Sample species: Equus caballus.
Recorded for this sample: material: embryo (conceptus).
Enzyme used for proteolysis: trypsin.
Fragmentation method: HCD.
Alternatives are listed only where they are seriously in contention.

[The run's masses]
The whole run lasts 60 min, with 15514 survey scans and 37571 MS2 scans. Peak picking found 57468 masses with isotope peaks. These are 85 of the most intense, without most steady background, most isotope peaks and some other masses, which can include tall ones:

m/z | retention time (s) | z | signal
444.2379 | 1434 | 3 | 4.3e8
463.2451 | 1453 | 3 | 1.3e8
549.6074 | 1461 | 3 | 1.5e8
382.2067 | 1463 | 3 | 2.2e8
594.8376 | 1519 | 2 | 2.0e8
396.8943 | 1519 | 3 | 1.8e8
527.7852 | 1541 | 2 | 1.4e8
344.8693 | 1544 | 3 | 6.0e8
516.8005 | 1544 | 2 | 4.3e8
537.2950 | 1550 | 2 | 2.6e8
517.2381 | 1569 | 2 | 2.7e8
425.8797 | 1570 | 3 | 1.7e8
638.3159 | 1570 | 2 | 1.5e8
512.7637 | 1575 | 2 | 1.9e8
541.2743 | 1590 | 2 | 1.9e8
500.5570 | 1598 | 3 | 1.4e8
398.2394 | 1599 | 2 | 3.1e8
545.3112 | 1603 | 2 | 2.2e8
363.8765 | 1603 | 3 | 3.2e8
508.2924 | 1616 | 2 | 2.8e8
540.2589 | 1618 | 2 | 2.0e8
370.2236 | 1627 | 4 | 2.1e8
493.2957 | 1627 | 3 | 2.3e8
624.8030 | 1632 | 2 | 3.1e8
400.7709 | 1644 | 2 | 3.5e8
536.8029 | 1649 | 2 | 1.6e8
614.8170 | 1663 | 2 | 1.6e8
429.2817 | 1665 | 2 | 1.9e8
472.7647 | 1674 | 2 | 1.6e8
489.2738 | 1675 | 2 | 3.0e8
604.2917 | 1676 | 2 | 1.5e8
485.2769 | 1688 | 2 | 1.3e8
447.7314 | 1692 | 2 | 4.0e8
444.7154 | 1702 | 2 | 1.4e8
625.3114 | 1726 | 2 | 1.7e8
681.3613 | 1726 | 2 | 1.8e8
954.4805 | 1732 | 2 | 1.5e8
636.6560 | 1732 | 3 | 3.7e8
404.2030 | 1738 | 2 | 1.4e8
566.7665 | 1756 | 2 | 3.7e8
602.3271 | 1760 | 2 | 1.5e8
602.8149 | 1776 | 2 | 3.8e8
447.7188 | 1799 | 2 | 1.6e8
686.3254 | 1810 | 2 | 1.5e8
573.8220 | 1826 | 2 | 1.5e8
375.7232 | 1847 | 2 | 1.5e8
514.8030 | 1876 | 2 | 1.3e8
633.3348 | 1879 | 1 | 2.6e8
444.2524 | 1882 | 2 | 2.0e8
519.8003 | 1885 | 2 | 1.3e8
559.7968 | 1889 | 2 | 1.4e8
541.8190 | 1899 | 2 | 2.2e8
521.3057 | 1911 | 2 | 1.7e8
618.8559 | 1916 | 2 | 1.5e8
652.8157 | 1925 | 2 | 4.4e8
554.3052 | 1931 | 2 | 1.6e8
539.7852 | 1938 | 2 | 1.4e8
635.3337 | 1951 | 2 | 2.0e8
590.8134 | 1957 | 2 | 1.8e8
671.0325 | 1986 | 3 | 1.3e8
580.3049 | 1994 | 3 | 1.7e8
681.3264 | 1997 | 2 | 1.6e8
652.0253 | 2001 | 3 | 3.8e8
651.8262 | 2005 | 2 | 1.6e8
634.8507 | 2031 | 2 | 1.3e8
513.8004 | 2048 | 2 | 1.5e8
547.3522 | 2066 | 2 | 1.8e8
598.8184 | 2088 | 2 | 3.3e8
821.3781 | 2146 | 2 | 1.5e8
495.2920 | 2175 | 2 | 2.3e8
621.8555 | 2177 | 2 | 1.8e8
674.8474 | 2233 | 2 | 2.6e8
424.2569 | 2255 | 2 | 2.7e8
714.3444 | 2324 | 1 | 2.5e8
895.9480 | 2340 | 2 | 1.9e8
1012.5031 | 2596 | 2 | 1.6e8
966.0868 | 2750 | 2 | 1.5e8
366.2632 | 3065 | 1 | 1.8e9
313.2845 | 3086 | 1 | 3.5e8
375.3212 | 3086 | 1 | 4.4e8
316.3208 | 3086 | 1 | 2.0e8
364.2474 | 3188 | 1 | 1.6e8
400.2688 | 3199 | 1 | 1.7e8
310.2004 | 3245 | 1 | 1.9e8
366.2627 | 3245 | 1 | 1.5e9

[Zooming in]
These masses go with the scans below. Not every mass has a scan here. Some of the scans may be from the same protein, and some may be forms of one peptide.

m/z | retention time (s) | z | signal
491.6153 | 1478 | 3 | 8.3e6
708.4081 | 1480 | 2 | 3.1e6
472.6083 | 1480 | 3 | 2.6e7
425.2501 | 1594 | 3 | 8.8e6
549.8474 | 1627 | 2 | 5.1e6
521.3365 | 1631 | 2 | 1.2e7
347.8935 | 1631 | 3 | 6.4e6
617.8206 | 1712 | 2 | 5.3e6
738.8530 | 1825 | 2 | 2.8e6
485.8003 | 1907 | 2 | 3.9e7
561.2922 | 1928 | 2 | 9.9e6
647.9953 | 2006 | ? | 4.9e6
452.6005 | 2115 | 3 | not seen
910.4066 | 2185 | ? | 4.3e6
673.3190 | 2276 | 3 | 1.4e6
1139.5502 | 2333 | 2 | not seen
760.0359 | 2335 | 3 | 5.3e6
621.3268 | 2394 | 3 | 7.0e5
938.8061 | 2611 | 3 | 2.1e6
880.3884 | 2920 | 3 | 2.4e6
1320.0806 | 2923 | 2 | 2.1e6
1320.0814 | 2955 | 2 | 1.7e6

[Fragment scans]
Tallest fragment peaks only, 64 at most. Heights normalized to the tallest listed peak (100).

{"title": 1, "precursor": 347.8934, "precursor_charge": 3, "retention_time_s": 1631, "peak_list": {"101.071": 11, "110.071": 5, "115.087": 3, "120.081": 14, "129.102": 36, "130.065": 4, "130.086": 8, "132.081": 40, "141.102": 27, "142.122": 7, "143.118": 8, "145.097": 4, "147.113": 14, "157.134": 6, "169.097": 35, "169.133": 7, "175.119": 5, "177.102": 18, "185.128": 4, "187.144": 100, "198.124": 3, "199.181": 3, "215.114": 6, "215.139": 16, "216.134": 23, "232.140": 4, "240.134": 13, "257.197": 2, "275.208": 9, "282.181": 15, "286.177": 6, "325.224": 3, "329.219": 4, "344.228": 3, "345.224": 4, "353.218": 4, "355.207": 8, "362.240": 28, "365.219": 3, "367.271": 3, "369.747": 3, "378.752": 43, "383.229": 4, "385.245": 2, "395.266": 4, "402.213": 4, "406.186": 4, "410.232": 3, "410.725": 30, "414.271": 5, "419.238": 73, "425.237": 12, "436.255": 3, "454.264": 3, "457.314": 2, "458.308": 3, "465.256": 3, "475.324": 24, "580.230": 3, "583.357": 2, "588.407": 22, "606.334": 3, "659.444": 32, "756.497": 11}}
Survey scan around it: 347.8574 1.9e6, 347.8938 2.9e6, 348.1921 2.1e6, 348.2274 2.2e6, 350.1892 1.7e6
Peptide candidates:
1. TIAPALISKK: confident, 99%
From: phosphopyruvate hydratase (ENO1, A0A3Q2IEM4)
Labelled peaks: y(1)-H2O = 129.102; y(1)-NH3 = 130.086; internal AP-CO = 141.102; y(1) = 147.113; internal IA-CO = 157.134; internal AP = 169.097; internal IA = 185.128; a(2) = 187.144; internal SK-H2O = 198.124; b(2) = 215.139; internal SK = 216.134; internal APA = 240.134; y(2)-H2O = 257.197; y(2) = 275.208; internal IAP = 282.181; b(3) = 286.177; internal ISK = 329.219; y(3)-H2O = 344.228; internal IAPA = 353.218; y(3) = 362.240; b(4)-H2O = 365.219; y(7)-H2O^2 = 369.747; y(7)^2 = 378.752; b(4) = 383.229; internal ALIS = 385.245; internal PALI = 395.266; y(8)^2 = 414.271; b(5)-H2O = 436.255; b(5) = 454.264; y(4)-H2O = 457.314; y(4) = 475.324; y(5) = 588.407; y(6) = 659.444; y(7) = 756.497

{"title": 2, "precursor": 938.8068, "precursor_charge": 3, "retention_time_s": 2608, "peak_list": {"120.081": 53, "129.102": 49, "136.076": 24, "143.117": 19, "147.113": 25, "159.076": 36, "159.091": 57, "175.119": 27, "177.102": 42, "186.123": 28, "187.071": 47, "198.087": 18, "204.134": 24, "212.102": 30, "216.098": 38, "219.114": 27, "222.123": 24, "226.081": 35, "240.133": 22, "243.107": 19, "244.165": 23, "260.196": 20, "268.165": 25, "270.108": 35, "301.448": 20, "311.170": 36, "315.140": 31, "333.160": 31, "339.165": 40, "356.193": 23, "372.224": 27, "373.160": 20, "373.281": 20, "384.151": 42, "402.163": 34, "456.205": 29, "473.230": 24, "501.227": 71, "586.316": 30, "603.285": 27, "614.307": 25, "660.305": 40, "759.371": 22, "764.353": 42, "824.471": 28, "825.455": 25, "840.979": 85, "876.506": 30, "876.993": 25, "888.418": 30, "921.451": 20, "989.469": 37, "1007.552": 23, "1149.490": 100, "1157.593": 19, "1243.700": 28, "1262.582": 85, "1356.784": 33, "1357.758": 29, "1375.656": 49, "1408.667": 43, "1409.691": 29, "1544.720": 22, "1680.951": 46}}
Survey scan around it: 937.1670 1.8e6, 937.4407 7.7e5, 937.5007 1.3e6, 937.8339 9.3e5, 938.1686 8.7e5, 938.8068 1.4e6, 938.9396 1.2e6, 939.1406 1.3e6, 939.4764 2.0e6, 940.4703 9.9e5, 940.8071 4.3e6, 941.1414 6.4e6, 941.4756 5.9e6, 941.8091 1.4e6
Peptide candidates:
1. DATNVGDEGGFAPNILENKEALE[+57.0215]LLK: unlikely, 10%
2. DATNVGDEGGFAPNILENKE[+57.0215]ALELLK: unlikely, 10%
3. DATNVGDEGGFAPNILE[+57.0215]NKEALELLK: unlikely, 10%
4. anything else: likely, 70%
Localization is not certain.
From: phosphopyruvate hydratase (ENO1, A0A3Q2IEM4), if the peptide is right
Labelled peaks (best match): F immonium = 120.081; y(1)-H2O = 129.102; y(1) = 147.113; a(2) = 159.076; b(2) = 187.071; y(2) = 260.196; b(3)-H2O = 270.108; y(3) = 373.281; b(4)-H2O = 384.151; b(4) = 402.163; b(5) = 501.227; y(14)^2 = 840.979; y(15)^2 = 876.506; y(21)^2 = 1157.593; y(10) = 1243.700; y(11) = 1356.784; y(14) = 1680.951

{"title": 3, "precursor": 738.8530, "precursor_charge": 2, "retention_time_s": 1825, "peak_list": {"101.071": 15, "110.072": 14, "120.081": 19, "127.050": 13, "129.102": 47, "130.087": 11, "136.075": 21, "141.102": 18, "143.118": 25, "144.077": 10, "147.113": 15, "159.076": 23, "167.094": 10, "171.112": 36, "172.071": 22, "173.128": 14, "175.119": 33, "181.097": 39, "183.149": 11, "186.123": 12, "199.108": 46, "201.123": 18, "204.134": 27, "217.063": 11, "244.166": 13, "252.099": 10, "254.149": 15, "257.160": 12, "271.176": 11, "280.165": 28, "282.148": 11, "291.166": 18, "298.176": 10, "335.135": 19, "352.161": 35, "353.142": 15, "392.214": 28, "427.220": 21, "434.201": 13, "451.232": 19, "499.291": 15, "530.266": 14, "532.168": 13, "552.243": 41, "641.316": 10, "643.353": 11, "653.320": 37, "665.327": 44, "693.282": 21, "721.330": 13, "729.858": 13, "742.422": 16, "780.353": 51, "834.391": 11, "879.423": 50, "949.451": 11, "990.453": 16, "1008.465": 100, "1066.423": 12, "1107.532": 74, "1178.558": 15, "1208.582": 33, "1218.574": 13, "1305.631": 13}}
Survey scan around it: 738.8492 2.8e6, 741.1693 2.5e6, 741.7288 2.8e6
Peptide candidates: unidentified

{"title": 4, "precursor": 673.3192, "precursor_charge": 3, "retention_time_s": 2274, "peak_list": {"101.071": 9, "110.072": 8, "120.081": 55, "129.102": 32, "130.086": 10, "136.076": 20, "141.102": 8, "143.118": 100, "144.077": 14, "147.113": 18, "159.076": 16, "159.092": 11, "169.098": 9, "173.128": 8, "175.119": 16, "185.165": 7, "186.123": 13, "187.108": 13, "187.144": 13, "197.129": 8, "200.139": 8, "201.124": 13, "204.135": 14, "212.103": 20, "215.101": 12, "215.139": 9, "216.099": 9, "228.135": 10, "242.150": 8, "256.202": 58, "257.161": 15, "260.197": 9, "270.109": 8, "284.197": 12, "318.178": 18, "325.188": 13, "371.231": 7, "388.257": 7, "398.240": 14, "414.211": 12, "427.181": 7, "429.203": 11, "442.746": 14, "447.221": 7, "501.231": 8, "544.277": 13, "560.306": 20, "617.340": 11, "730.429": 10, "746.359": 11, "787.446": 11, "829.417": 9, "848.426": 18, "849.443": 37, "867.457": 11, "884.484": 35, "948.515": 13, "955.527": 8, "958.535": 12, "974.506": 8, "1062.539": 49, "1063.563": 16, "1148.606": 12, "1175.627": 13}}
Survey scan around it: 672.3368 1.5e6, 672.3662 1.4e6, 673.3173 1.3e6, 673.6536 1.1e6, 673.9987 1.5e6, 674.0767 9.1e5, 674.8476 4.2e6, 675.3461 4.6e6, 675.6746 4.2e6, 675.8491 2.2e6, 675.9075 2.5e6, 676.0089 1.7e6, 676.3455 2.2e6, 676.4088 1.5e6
Peptide candidates:
1. DATNVGDEGGFAPNILENK[+57.0215]: unlikely, 20%
2. DATNVGDEGGFAPNILE[+57.0215]NK: unlikely, 10%
3. anything else: likely, 70%
Localization is not certain.
From: phosphopyruvate hydratase (ENO1, A0A3Q2IEM4), if the peptide is right
Labelled peaks (best match): F immonium = 120.081; a(2) = 159.076; y(1)-H2O = 186.123; y(1)-NH3 = 187.108; y(1) = 204.135; b(3)-H2O = 270.109; y(2) = 318.178; internal PNI = 325.188; y(7)^2 = 442.746; y(3) = 447.221; b(5) = 501.231; y(4) = 560.306; y(7)-NH3 = 867.457; y(7) = 884.484; y(8) = 955.527

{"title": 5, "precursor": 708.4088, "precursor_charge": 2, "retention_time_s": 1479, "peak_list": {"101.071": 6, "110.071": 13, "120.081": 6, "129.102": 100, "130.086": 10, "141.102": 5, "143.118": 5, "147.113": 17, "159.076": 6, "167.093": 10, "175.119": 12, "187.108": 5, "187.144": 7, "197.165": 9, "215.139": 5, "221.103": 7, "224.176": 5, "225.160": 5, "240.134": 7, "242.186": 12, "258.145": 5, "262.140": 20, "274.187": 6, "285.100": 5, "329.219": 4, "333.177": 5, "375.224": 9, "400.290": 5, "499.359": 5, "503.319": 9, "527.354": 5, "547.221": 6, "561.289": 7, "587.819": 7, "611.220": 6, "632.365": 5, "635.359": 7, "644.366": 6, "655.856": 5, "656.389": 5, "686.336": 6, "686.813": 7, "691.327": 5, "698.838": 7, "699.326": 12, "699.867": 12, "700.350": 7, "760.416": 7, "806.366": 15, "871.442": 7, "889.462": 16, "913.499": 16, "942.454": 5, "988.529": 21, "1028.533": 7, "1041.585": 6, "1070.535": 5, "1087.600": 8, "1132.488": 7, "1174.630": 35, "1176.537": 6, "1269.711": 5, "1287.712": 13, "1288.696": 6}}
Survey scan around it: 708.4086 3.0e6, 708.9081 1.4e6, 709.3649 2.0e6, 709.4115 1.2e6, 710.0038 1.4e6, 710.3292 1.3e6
Peptide candidates:
1. KLSVVEQEKIDK: confident, 99%
From: phosphopyruvate hydratase (ENO1, A0A3Q2IEM4)
Labelled peaks: Q immonium = 101.071; y(1)-H2O = 129.102; y(1)-NH3 = 130.086; y(1) = 147.113; internal SV = 187.108; b(2)-H2O = 224.176; b(2)-NH3 = 225.160; internal EK-H2O = 240.134; b(2) = 242.186; internal EK = 258.145; y(2) = 262.140; b(3) = 329.219; y(3) = 375.224; a(5) = 499.359; y(4) = 503.319; b(5) = 527.354; y(10)^2 = 587.819; y(5) = 632.365; b(11)^2 = 635.359; y(11)^2 = 644.366; y(6) = 760.416; y(7)-H2O = 871.442; y(7) = 889.462; b(8) = 913.499; y(8) = 988.529; b(9) = 1041.585; y(9) = 1087.600; y(10) = 1174.630; b(11) = 1269.711; y(11) = 1287.712

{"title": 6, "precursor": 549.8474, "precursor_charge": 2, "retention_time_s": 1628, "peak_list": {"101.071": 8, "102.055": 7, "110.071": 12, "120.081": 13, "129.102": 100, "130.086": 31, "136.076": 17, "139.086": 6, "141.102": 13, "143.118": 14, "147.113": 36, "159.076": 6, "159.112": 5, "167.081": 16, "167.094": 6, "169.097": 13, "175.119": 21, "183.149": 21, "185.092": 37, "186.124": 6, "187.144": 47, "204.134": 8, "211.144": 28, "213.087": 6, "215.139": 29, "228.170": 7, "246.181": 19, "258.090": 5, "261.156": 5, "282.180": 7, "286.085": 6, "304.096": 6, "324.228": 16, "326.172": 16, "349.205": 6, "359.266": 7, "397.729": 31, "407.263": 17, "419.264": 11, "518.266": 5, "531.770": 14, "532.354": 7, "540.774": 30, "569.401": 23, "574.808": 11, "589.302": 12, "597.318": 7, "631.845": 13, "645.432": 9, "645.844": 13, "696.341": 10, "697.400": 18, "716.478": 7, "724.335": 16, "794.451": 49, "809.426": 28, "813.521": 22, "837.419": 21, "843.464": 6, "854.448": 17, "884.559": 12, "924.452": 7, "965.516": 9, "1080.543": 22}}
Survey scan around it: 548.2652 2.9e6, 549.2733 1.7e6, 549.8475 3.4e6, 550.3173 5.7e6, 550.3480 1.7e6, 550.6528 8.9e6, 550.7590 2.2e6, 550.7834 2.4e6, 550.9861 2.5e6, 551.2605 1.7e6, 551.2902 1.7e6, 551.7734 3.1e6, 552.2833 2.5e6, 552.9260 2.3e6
Compared with scan 1, this peptide measures about 57.02 Da heavier. Shared peaks include that scan's b(2) and y(1). Shifted by that mass: scan 1's y(3) to 419.264, y(4) to 532.354, y(5) to 645.432, y(6) to 716.478, y(7) to 813.521.
Peptide candidates:
1. TIAPALISK[+57.0215]K: likely, 75%
2. anything else: unlikely, 25%
From: phosphopyruvate hydratase (ENO1, A0A3Q2IEM4), if the peptide is right
Labelled peaks: y(1)-H2O = 129.102; y(1)-NH3 = 130.086; y(1) = 147.113; a(2) = 187.144; b(2) = 215.139; internal IAP = 282.180; y(7)^2 = 407.263; y(3) = 419.264; y(4) = 532.354; y(5) = 645.432; y(6) = 716.478; y(7) = 813.521; y(8) = 884.559

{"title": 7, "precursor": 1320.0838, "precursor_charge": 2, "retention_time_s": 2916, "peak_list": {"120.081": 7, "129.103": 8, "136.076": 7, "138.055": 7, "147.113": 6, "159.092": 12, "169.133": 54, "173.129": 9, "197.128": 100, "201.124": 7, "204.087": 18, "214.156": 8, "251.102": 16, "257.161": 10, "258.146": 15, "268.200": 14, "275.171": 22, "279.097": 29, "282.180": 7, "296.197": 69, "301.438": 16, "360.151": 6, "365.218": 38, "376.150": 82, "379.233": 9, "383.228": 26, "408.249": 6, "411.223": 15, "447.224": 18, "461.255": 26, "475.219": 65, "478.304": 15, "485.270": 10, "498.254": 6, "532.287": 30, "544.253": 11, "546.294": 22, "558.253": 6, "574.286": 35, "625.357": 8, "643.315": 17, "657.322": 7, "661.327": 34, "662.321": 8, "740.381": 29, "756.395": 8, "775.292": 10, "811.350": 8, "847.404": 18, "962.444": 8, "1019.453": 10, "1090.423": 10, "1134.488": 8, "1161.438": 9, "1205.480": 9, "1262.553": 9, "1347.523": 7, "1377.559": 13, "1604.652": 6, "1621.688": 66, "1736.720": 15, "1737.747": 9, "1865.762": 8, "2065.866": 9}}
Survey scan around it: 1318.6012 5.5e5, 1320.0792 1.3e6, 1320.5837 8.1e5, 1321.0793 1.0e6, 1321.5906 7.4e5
Peptide candidates:
1. DYPVVSIEDPFDQDD[+57.0215]WEAWQK: possible, 45%
2. DYPVVSIEDPFDQD[+57.0215]DWEAWQK: unlikely, 30%
3. anything else: unlikely, 25%
Localization is not certain.
From: phosphopyruvate hydratase (ENO1, A0A3Q2IEM4), if the peptide is right
Labelled peaks (best match): F immonium = 120.081; y(1)-H2O = 129.103; Y immonium = 136.076; y(1) = 147.113; W immonium = 159.092; internal PV-CO = 169.133; internal SI-CO = 173.129; internal PV = 197.128; internal SI = 201.124; a(2) = 251.102; y(2)-H2O = 257.161; y(2)-NH3 = 258.146; y(2) = 275.171; b(2) = 279.097; internal PVV = 296.197; b(3) = 376.150; internal PVVS = 383.228; a(4) = 447.224; y(3) = 461.255; b(4) = 475.219; y(4) = 532.287; a(5) = 546.294; b(5) = 574.286; internal PVVSIE = 625.357; b(6)-H2O = 643.315; b(6) = 661.327; b(7)-H2O = 756.395; internal PFDQDD[+57.0215] = 775.292; y(12)^2 = 811.350; y(6) = 847.404; y(7) = 1019.453; y(8) = 1134.488; y(9) = 1262.553; y(10) = 1377.559; y(12)-NH3 = 1604.652; y(12) = 1621.688; y(13) = 1736.720; y(14) = 1865.762; y(16) = 2065.866

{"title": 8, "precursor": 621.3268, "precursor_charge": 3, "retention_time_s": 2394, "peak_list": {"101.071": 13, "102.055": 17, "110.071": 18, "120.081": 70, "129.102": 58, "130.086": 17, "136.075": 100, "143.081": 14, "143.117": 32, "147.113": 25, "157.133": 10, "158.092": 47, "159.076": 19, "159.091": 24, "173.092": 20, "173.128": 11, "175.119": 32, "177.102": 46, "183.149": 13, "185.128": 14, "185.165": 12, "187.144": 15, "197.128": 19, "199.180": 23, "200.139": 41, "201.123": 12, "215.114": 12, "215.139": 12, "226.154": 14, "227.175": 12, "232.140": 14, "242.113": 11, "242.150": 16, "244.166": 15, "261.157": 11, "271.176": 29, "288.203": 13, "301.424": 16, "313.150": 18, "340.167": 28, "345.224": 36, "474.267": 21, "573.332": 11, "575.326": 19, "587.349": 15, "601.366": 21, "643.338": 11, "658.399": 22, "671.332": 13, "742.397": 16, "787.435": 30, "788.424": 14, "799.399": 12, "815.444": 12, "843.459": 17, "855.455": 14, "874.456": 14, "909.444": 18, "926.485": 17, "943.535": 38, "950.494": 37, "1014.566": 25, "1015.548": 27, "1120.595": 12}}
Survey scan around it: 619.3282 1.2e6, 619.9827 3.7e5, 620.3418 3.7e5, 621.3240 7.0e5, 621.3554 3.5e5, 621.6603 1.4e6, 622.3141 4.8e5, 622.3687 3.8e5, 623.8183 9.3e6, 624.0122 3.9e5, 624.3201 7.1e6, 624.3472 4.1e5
Peptide candidates:
1. AAVPSGASTGIYEALE[+57.0215]LR: likely, 65%
2. anything else: unlikely, 35%
From: phosphopyruvate hydratase (ENO1, A0A3Q2IEM4), if the peptide is right
Labelled peaks: E immonium = 102.055; Y immonium = 136.075; b(2) = 143.081; y(1)-NH3 = 158.092; y(1) = 175.119; internal PSG = 242.113; b(3) = 242.150; y(2)-NH3 = 271.176; y(2) = 288.203; internal PSGA = 313.150; y(3) = 474.267; y(4) = 587.349; y(5) = 658.399; y(6) = 787.435; b(10) = 799.399; y(7) = 950.494; y(9) = 1120.595

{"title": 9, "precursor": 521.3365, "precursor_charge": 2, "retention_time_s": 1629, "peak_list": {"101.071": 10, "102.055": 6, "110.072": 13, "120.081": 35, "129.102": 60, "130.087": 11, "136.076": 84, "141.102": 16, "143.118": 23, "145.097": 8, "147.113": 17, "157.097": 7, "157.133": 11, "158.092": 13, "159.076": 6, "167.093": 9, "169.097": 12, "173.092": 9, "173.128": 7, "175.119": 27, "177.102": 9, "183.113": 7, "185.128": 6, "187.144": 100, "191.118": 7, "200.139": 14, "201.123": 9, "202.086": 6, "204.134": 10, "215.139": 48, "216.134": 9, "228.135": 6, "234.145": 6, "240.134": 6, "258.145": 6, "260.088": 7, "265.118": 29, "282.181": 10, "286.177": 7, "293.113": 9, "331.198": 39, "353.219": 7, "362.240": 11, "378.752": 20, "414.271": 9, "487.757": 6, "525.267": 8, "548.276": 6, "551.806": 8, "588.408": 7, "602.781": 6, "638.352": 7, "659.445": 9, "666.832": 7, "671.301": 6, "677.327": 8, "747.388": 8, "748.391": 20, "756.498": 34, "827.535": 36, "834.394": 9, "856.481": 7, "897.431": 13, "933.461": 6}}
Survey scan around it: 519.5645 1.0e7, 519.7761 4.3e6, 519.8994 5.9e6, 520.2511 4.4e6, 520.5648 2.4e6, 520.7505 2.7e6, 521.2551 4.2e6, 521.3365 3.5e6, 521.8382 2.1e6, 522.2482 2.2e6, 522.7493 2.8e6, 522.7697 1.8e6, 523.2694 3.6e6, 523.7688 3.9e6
The same neutral mass as scan 1, at another charge and at about the same time. The peaks in common include scan 1's b(3), y(1), y(3), y(5), y(6), y(7), y(7)^2 and y(8)^2.
Peptide candidates:
1. TIAPALISKK: confident, 98%
From: phosphopyruvate hydratase (ENO1, A0A3Q2IEM4)
Labelled peaks: y(1)-H2O = 129.102; y(1)-NH3 = 130.087; y(1) = 147.113; a(2) = 187.144; b(2) = 215.139; internal APA = 240.134; internal IAP = 282.181; b(3) = 286.177; internal IAPA = 353.219; y(3) = 362.240; y(7)^2 = 378.752; y(8)^2 = 414.271; y(5) = 588.408; y(6) = 659.445; y(7) = 756.498; y(8) = 827.535

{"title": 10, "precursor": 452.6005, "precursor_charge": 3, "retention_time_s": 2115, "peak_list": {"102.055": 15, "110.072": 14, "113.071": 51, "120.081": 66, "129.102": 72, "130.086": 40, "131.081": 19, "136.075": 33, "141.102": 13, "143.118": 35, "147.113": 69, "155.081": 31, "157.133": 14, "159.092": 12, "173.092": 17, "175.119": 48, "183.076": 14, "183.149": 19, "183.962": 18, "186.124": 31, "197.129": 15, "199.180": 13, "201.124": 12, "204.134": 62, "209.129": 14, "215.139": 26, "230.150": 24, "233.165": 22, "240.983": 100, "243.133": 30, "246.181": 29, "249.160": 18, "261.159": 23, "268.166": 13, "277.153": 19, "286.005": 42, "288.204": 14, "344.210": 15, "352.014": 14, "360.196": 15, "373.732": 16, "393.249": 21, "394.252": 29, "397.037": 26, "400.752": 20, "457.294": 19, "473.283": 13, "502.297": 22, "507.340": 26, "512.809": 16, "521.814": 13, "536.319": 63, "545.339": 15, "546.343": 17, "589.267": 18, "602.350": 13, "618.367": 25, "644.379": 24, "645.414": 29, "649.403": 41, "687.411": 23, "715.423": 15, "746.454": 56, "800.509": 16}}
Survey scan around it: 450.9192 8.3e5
Peptide candidates:
1. EALELLK[+57.0215]NAIGK: likely, 75%
2. anything else: unlikely, 25%
From: phosphopyruvate hydratase (ENO1, A0A3Q2IEM4), if the peptide is right
Labelled peaks: a(1) = 102.055; y(1)-H2O = 129.102; y(1)-NH3 = 130.086; y(1) = 147.113; a(2) = 173.092; b(2)-H2O = 183.076; y(2)-H2O = 186.124; y(2) = 204.134; y(6)^2 = 344.210; y(7)^2 = 400.752; y(8)^2 = 457.294; y(5) = 502.297; y(9)-H2O^2 = 512.809; y(9)^2 = 521.814; y(6) = 687.411

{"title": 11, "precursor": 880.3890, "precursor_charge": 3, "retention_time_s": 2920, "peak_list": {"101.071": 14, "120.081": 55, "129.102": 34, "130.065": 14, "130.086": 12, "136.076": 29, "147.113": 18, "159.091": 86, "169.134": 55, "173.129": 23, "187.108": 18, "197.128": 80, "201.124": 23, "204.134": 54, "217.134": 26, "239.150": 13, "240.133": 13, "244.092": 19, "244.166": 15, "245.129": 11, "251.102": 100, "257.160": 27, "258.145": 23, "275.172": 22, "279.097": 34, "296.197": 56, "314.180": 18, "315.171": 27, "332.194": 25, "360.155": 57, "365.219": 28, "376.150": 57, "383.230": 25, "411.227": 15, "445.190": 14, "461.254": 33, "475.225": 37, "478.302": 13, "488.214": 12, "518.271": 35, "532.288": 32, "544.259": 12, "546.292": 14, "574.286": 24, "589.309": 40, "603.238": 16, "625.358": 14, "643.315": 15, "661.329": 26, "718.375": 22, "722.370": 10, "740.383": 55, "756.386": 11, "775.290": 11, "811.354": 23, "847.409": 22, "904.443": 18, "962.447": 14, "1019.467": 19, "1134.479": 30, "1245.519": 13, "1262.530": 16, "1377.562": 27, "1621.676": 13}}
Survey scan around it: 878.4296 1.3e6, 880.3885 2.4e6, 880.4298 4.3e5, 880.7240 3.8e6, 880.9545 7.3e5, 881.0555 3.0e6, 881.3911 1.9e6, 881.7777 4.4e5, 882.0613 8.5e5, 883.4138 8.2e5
Peptide candidates:
1. DYPVVSIEDPFDQDD[+57.0215]WEAWQK: possible, 40%
2. DYPVVSIEDPFDQD[+57.0215]DWEAWQK: unlikely, 30%
3. anything else: unlikely, 30%
Localization is not certain.
From: phosphopyruvate hydratase (ENO1, A0A3Q2IEM4), if the peptide is right
Labelled peaks (best match): Q immonium = 101.071; F immonium = 120.081; y(1)-H2O = 129.102; y(1)-NH3 = 130.086; Y immonium = 136.076; y(1) = 147.113; W immonium = 159.091; internal PV-CO = 169.134; internal SI-CO = 173.129; internal VS = 187.108; internal PV = 197.128; internal SI = 201.124; internal PF-CO = 217.134; internal DQ = 244.092; internal PF = 245.129; a(2) = 251.102; y(2)-H2O = 257.160; y(2)-NH3 = 258.145; y(2) = 275.172; b(2) = 279.097; internal PVV = 296.197; internal DPF = 360.155; b(3) = 376.150; internal PVVS = 383.230; internal SIED = 445.190; y(3) = 461.254; b(4) = 475.225; internal PFDQ = 488.214; y(4) = 532.288; a(5) = 546.292; b(5) = 574.286; internal PFDQD = 603.238; internal PVVSIE = 625.358; b(6)-H2O = 643.315; b(6) = 661.329; b(7)-H2O = 756.386; internal PFDQDD[+57.0215] = 775.290; y(12)^2 = 811.354; y(6) = 847.409; y(7) = 1019.467; y(8) = 1134.479; y(9)-NH3 = 1245.519; y(9) = 1262.530; y(10) = 1377.562; y(12) = 1621.676

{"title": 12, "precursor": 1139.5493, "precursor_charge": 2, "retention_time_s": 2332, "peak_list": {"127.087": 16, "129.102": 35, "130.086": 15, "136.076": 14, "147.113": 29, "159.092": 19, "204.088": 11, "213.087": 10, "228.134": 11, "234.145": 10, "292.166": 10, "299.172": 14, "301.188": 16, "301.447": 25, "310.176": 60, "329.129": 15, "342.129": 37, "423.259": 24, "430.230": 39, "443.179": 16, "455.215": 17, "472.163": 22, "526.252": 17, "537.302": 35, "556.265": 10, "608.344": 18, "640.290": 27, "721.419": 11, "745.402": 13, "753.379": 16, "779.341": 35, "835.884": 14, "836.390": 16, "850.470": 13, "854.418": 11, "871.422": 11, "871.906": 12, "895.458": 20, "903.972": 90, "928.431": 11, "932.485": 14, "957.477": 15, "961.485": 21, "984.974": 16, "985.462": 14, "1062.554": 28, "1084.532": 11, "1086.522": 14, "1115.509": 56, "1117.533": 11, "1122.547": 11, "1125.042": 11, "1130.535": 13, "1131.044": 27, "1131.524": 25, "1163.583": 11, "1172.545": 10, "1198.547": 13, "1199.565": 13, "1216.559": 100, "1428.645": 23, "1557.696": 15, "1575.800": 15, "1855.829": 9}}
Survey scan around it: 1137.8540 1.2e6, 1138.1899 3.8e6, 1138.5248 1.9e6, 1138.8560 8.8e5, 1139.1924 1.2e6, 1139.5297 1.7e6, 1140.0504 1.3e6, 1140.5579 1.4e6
Peptide candidates:
1. SPD[+57.0215]DPNRYITPDELANLYK: possible, 50%
2. [+57.0215]-SPDDPNRYITPDELANLYK: unlikely, 15%
3. anything else: unlikely, 35%
Localization is not certain.
From: phosphopyruvate hydratase (ENO1, A0A3Q2IEM4), if the peptide is right
Labelled peaks (best match): y(1)-H2O = 129.102; y(1)-NH3 = 130.086; Y immonium = 136.076; y(1) = 147.113; internal DP = 213.087; internal NL = 228.134; y(2)-H2O = 292.166; internal LAN = 299.172; y(2) = 310.176; internal PDE = 342.129; y(3) = 423.259; internal TPDE = 443.179; internal PDEL = 455.215; b(4) = 472.163; internal PDELA = 526.252; y(4) = 537.302; y(5) = 608.344; internal PDELAN = 640.290; y(6) = 721.419; internal PNRYIT = 745.402; b(13)^2 = 779.341; b(14)^2 = 835.884; b(14)^2 iso1 = 836.390; y(7) = 850.470; b(15)^2 = 871.422; y(15)-NH3^2 = 895.458; y(15)^2 = 903.972; b(16)^2 = 928.431; y(16)^2 = 961.485; b(17)^2 = 984.974; y(9) = 1062.554; b(9) = 1115.509; parent-H2O^2 = 1130.535; parent-NH3^2 = 1131.044; y(10) = 1163.583; b(10)-H2O = 1198.547; b(10) = 1216.559; b(12) = 1428.645; b(13) = 1557.696; b(16) = 1855.829

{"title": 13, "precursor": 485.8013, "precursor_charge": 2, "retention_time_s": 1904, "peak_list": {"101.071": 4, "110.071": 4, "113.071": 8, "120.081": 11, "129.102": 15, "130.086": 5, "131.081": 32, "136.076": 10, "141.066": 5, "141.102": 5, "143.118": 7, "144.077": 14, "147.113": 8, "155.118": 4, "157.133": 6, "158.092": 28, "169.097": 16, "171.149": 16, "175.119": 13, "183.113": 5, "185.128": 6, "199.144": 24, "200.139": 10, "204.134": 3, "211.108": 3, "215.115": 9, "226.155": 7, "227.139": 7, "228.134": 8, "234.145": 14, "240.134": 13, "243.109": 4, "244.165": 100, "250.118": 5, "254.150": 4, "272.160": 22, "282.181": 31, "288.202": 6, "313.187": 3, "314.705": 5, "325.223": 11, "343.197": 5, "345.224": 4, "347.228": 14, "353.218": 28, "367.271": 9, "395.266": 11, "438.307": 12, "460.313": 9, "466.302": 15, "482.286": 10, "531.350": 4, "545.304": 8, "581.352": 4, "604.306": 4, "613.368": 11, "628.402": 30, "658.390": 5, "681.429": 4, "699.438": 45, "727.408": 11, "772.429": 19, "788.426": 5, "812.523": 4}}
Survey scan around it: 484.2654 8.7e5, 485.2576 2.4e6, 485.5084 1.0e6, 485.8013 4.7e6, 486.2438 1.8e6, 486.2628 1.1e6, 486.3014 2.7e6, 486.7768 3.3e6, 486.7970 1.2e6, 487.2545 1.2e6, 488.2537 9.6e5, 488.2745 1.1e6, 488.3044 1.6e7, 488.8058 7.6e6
Peptide candidates:
1. [+57.0215]-TIAPALISK: likely, 70%
2. anything else: unlikely, 30%
From: phosphopyruvate hydratase (ENO1, A0A3Q2IEM4), if the peptide is right
Labelled peaks: y(1)-H2O = 129.102; y(1)-NH3 = 130.086; a(1) = 131.081; y(1) = 147.113; y(2) = 234.145; internal APA = 240.134; a(2) = 244.165; b(2)-H2O = 254.150; b(2) = 272.160; internal IAP = 282.181; y(6)^2 = 314.705; b(3) = 343.197; y(3) = 347.228; internal IAPA = 353.218; internal PALI = 395.266; y(4) = 460.313; y(5) = 531.350; y(6) = 628.402; y(7)-H2O = 681.429; y(7) = 699.438; y(8) = 812.523

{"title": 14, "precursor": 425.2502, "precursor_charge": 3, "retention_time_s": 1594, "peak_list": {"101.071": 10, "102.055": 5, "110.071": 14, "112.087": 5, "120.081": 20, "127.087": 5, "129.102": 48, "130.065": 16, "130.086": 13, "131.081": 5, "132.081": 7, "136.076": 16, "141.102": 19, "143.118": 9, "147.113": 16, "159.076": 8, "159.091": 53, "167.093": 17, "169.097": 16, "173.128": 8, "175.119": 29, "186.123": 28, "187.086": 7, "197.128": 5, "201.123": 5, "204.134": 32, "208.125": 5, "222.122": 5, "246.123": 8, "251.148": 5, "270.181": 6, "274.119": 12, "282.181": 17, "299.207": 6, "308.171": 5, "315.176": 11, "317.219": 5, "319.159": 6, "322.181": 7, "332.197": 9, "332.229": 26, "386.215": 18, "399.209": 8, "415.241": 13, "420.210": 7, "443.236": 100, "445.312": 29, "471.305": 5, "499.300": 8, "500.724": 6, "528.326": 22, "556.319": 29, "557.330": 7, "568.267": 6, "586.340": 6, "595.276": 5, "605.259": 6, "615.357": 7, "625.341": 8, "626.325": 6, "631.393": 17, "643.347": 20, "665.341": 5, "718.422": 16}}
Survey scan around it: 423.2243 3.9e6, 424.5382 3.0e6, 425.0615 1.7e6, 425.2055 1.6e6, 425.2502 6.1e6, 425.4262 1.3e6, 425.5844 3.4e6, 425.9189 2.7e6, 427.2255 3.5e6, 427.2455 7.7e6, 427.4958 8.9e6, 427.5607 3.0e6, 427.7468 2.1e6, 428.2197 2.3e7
Peptide candidates:
1. RQASLSQSIRK: confident, 98%
From: Inactive rhomboid protein (RHBDF2, F6YTR6)
Labelled peaks: Q immonium = 101.071; R-NH3 immonium = 112.087; y(1)-H2O = 129.102; y(1)-NH3 = 130.086; y(1) = 147.113; b(4)^2 = 222.122; b(6)^2 = 322.181; b(7)^2 = 386.215; a(4) = 415.241; b(4) = 443.236; a(5) = 528.326; b(5) = 556.319; a(6) = 615.357; b(6)-H2O = 625.341; b(6)-NH3 = 626.325; y(5) = 631.393; b(6) = 643.347; y(6) = 718.422

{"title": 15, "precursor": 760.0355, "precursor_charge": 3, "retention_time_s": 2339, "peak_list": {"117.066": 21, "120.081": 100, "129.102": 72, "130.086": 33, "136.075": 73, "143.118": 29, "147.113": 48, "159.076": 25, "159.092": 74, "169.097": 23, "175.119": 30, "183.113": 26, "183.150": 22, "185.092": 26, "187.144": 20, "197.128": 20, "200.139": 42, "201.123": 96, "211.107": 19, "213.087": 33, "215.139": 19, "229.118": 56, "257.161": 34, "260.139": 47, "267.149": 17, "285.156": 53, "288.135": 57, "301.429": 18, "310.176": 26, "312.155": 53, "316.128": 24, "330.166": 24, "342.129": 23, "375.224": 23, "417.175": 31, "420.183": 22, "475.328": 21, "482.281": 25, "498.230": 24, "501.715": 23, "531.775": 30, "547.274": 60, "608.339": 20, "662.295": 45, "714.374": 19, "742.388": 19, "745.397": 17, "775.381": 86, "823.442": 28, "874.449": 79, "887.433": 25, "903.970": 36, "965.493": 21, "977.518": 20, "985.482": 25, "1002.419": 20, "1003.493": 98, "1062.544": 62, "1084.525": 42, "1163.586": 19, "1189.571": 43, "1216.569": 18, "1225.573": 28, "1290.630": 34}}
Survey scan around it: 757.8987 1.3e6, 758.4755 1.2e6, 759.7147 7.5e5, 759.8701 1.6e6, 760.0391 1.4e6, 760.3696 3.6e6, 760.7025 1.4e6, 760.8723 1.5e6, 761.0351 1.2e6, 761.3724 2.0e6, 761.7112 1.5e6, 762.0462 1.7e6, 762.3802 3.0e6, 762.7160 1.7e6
Peptide candidates:
1. SPD[+57.0215]DPNRYITPDELANLYK: unlikely, 30%
2. SPDD[+57.0215]PNRYITPDELANLYK: unlikely, 30%
3. [+57.0215]-SPDDPNRYITPDELANLYK: unlikely, 15%
4. anything else: unlikely, 25%
Localization is not certain.
From: phosphopyruvate hydratase (ENO1, A0A3Q2IEM4), if the peptide is right
Labelled peaks (best match): y(1)-H2O = 129.102; y(1)-NH3 = 130.086; Y immonium = 136.075; y(1) = 147.113; b(2) = 185.092; y(2) = 310.176; internal PDE = 342.129; b(7)^2 = 420.183; b(8)^2 = 501.715; y(9)^2 = 531.775; y(5) = 608.339; internal PNRYIT = 745.397; y(15)^2 = 903.970; y(8) = 965.493; b(8) = 1002.419; y(9) = 1062.544; y(10) = 1163.586

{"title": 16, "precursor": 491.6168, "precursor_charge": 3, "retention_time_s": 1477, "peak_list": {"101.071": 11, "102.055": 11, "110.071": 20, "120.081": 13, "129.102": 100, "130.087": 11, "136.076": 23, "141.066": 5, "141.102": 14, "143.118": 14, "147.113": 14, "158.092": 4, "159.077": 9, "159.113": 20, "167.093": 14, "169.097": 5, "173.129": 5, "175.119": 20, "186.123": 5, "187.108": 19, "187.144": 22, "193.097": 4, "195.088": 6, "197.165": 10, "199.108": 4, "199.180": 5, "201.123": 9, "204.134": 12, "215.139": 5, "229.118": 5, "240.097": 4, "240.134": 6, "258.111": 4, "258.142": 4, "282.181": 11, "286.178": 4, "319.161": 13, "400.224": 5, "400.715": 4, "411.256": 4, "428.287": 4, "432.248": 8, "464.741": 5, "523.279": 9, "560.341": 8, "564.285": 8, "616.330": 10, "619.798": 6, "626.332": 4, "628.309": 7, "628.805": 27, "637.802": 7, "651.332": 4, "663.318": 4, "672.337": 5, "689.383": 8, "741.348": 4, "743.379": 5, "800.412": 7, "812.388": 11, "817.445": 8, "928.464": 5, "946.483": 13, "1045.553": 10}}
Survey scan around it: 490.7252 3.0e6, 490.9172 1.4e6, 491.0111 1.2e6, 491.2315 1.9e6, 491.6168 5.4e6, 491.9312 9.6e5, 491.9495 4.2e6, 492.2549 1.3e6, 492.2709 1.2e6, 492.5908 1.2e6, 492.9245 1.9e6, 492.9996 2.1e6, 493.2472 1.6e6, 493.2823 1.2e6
Compared with scan 5, the neutral mass is about 57.03 Da heavier. Shared peaks include scan 5's y(1). Shifted by that mass: scan 5's y(2) to 319.161, y(3) to 432.248, y(4) to 560.341, y(5) to 689.383, y(6) to 817.445.
Peptide candidates:
1. KLSVVEQEKID[+57.0215]K: likely, 65%
2. KLSVVEQEKIDK[+57.0215]: unlikely, 10%
3. anything else: unlikely, 25%
Localization is not certain.
From: phosphopyruvate hydratase (ENO1, A0A3Q2IEM4), if the peptide is right
Labelled peaks (best match): Q immonium = 101.071; E immonium = 102.055; y(1)-H2O = 129.102; y(1)-NH3 = 130.087; y(1) = 147.113; internal SVV = 286.178; y(2) = 319.161; y(6)-NH3^2 = 400.715; b(4)-NH3 = 411.256; b(4) = 428.287; y(3) = 432.248; y(7)-H2O^2 = 464.741; y(8)^2 = 523.279; y(4) = 560.341; y(10)^2 = 616.330; y(5) = 689.383; y(6)-NH3 = 800.412; y(6) = 817.445; y(7) = 946.483; y(8) = 1045.553

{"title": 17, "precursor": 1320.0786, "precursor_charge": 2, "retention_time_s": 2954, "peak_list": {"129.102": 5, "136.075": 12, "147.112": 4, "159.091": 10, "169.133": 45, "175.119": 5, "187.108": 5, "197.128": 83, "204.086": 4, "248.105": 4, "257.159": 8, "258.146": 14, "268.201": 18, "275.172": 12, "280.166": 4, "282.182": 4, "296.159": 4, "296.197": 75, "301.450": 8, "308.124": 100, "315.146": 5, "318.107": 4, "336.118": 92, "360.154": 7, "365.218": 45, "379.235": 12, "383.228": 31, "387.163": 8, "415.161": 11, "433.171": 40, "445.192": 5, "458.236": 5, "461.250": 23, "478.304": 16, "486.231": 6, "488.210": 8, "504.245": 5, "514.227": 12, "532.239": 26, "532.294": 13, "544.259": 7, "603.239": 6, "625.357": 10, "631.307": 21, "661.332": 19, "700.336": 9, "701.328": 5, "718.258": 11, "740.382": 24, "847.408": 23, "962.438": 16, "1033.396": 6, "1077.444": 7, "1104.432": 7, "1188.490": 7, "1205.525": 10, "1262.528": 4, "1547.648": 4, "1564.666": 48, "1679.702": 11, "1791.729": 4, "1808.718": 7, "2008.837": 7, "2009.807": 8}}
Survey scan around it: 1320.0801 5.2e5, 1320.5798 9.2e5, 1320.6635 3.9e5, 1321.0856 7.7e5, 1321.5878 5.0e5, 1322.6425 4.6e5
Peptide candidates:
1. [+57.0215]-DYPVVSIEDPFDQDDWEAWQK: unlikely, 35%
2. D[+57.0215]YPVVSIEDPFDQDDWEAWQK: unlikely, 35%
3. anything else: unlikely, 30%
Localization is not certain.
From: phosphopyruvate hydratase (ENO1, A0A3Q2IEM4), if the peptide is right
Labelled peaks (best match): y(1)-H2O = 129.102; Y immonium = 136.075; y(1) = 147.112; W immonium = 159.091; internal PV-CO = 169.133; internal VS = 187.108; internal PV = 197.128; y(2)-H2O = 257.159; y(2)-NH3 = 258.146; y(2) = 275.172; internal PVV = 296.197; a(2) = 308.124; internal WQ = 315.146; b(2)-H2O = 318.107; b(2) = 336.118; internal DPF = 360.154; internal PVVS = 383.228; internal WEA = 387.163; b(3)-H2O = 415.161; b(3) = 433.171; internal SIED = 445.192; y(3) = 461.250; internal PFDQ = 488.210; a(4) = 504.245; b(4)-H2O = 514.227; b(4) = 532.239; y(4) = 532.294; internal PFDQD = 603.239; internal PVVSIE = 625.357; b(5) = 631.307; y(5) = 661.332; b(6)-H2O = 700.336; y(6) = 847.408; y(7) = 962.438; y(8) = 1077.444; y(9)-NH3 = 1188.490; y(9) = 1205.525; y(12)-NH3 = 1547.648; y(12) = 1564.666; y(13) = 1679.702; y(14)-NH3 = 1791.729; y(14) = 1808.718; y(16) = 2008.837

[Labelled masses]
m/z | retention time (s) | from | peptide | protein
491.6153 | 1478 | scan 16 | KLSVVEQEKID[+57.0215]K (uncertain) | ENO1, if the peptide is right
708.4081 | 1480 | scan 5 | KLSVVEQEKIDK | ENO1
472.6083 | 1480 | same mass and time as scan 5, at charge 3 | KLSVVEQEKIDK | ENO1
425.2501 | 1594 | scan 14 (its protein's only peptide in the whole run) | RQASLSQSIRK | RHBDF2 (rests on one peptide)
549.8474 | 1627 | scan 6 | TIAPALISK[+57.0215]K (uncertain) | ENO1, if the peptide is right
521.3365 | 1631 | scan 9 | TIAPALISKK | ENO1
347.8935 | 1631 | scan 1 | TIAPALISKK | ENO1
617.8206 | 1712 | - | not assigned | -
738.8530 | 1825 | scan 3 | not assigned | -
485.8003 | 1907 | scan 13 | [+57.0215]-TIAPALISK (uncertain) | ENO1, if the peptide is right
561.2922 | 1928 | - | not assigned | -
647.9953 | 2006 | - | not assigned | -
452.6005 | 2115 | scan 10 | EALELLK[+57.0215]NAIGK (uncertain) | ENO1, if the peptide is right
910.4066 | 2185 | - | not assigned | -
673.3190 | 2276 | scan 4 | DATNVGDEGGFAPNILENK[+57.0215] (only a guess) | ENO1, if the peptide is right
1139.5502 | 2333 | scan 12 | SPD[+57.0215]DPNRYITPDELANLYK (uncertain) | ENO1, if the peptide is right
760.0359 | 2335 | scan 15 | SPD[+57.0215]DPNRYITPDELANLYK (only a guess) | ENO1, if the peptide is right
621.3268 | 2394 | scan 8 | AAVPSGASTGIYEALE[+57.0215]LR (uncertain) | ENO1, if the peptide is right
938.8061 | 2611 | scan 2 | DATNVGDEGGFAPNILENKEALE[+57.0215]LLK (only a guess) | ENO1, if the peptide is right
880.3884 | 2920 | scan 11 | DYPVVSIEDPFDQDD[+57.0215]WEAWQK (only a guess) | ENO1, if the peptide is right
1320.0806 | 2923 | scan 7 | DYPVVSIEDPFDQDD[+57.0215]WEAWQK (only a guess) | ENO1, if the peptide is right
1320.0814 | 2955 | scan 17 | [+57.0215]-DYPVVSIEDPFDQDDWEAWQK (only a guess) | ENO1, if the peptide is right

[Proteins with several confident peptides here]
- Scans 1, 5 and 9: 2 peptides of phosphopyruvate hydratase (ENO1, A0A3Q2IEM4). These scans cover residues 195-215 of its 557 residues. Scans 2, 4, 6, 7, 8, 10, 11, 12, 13, 15, 16 and 17 may belong here too.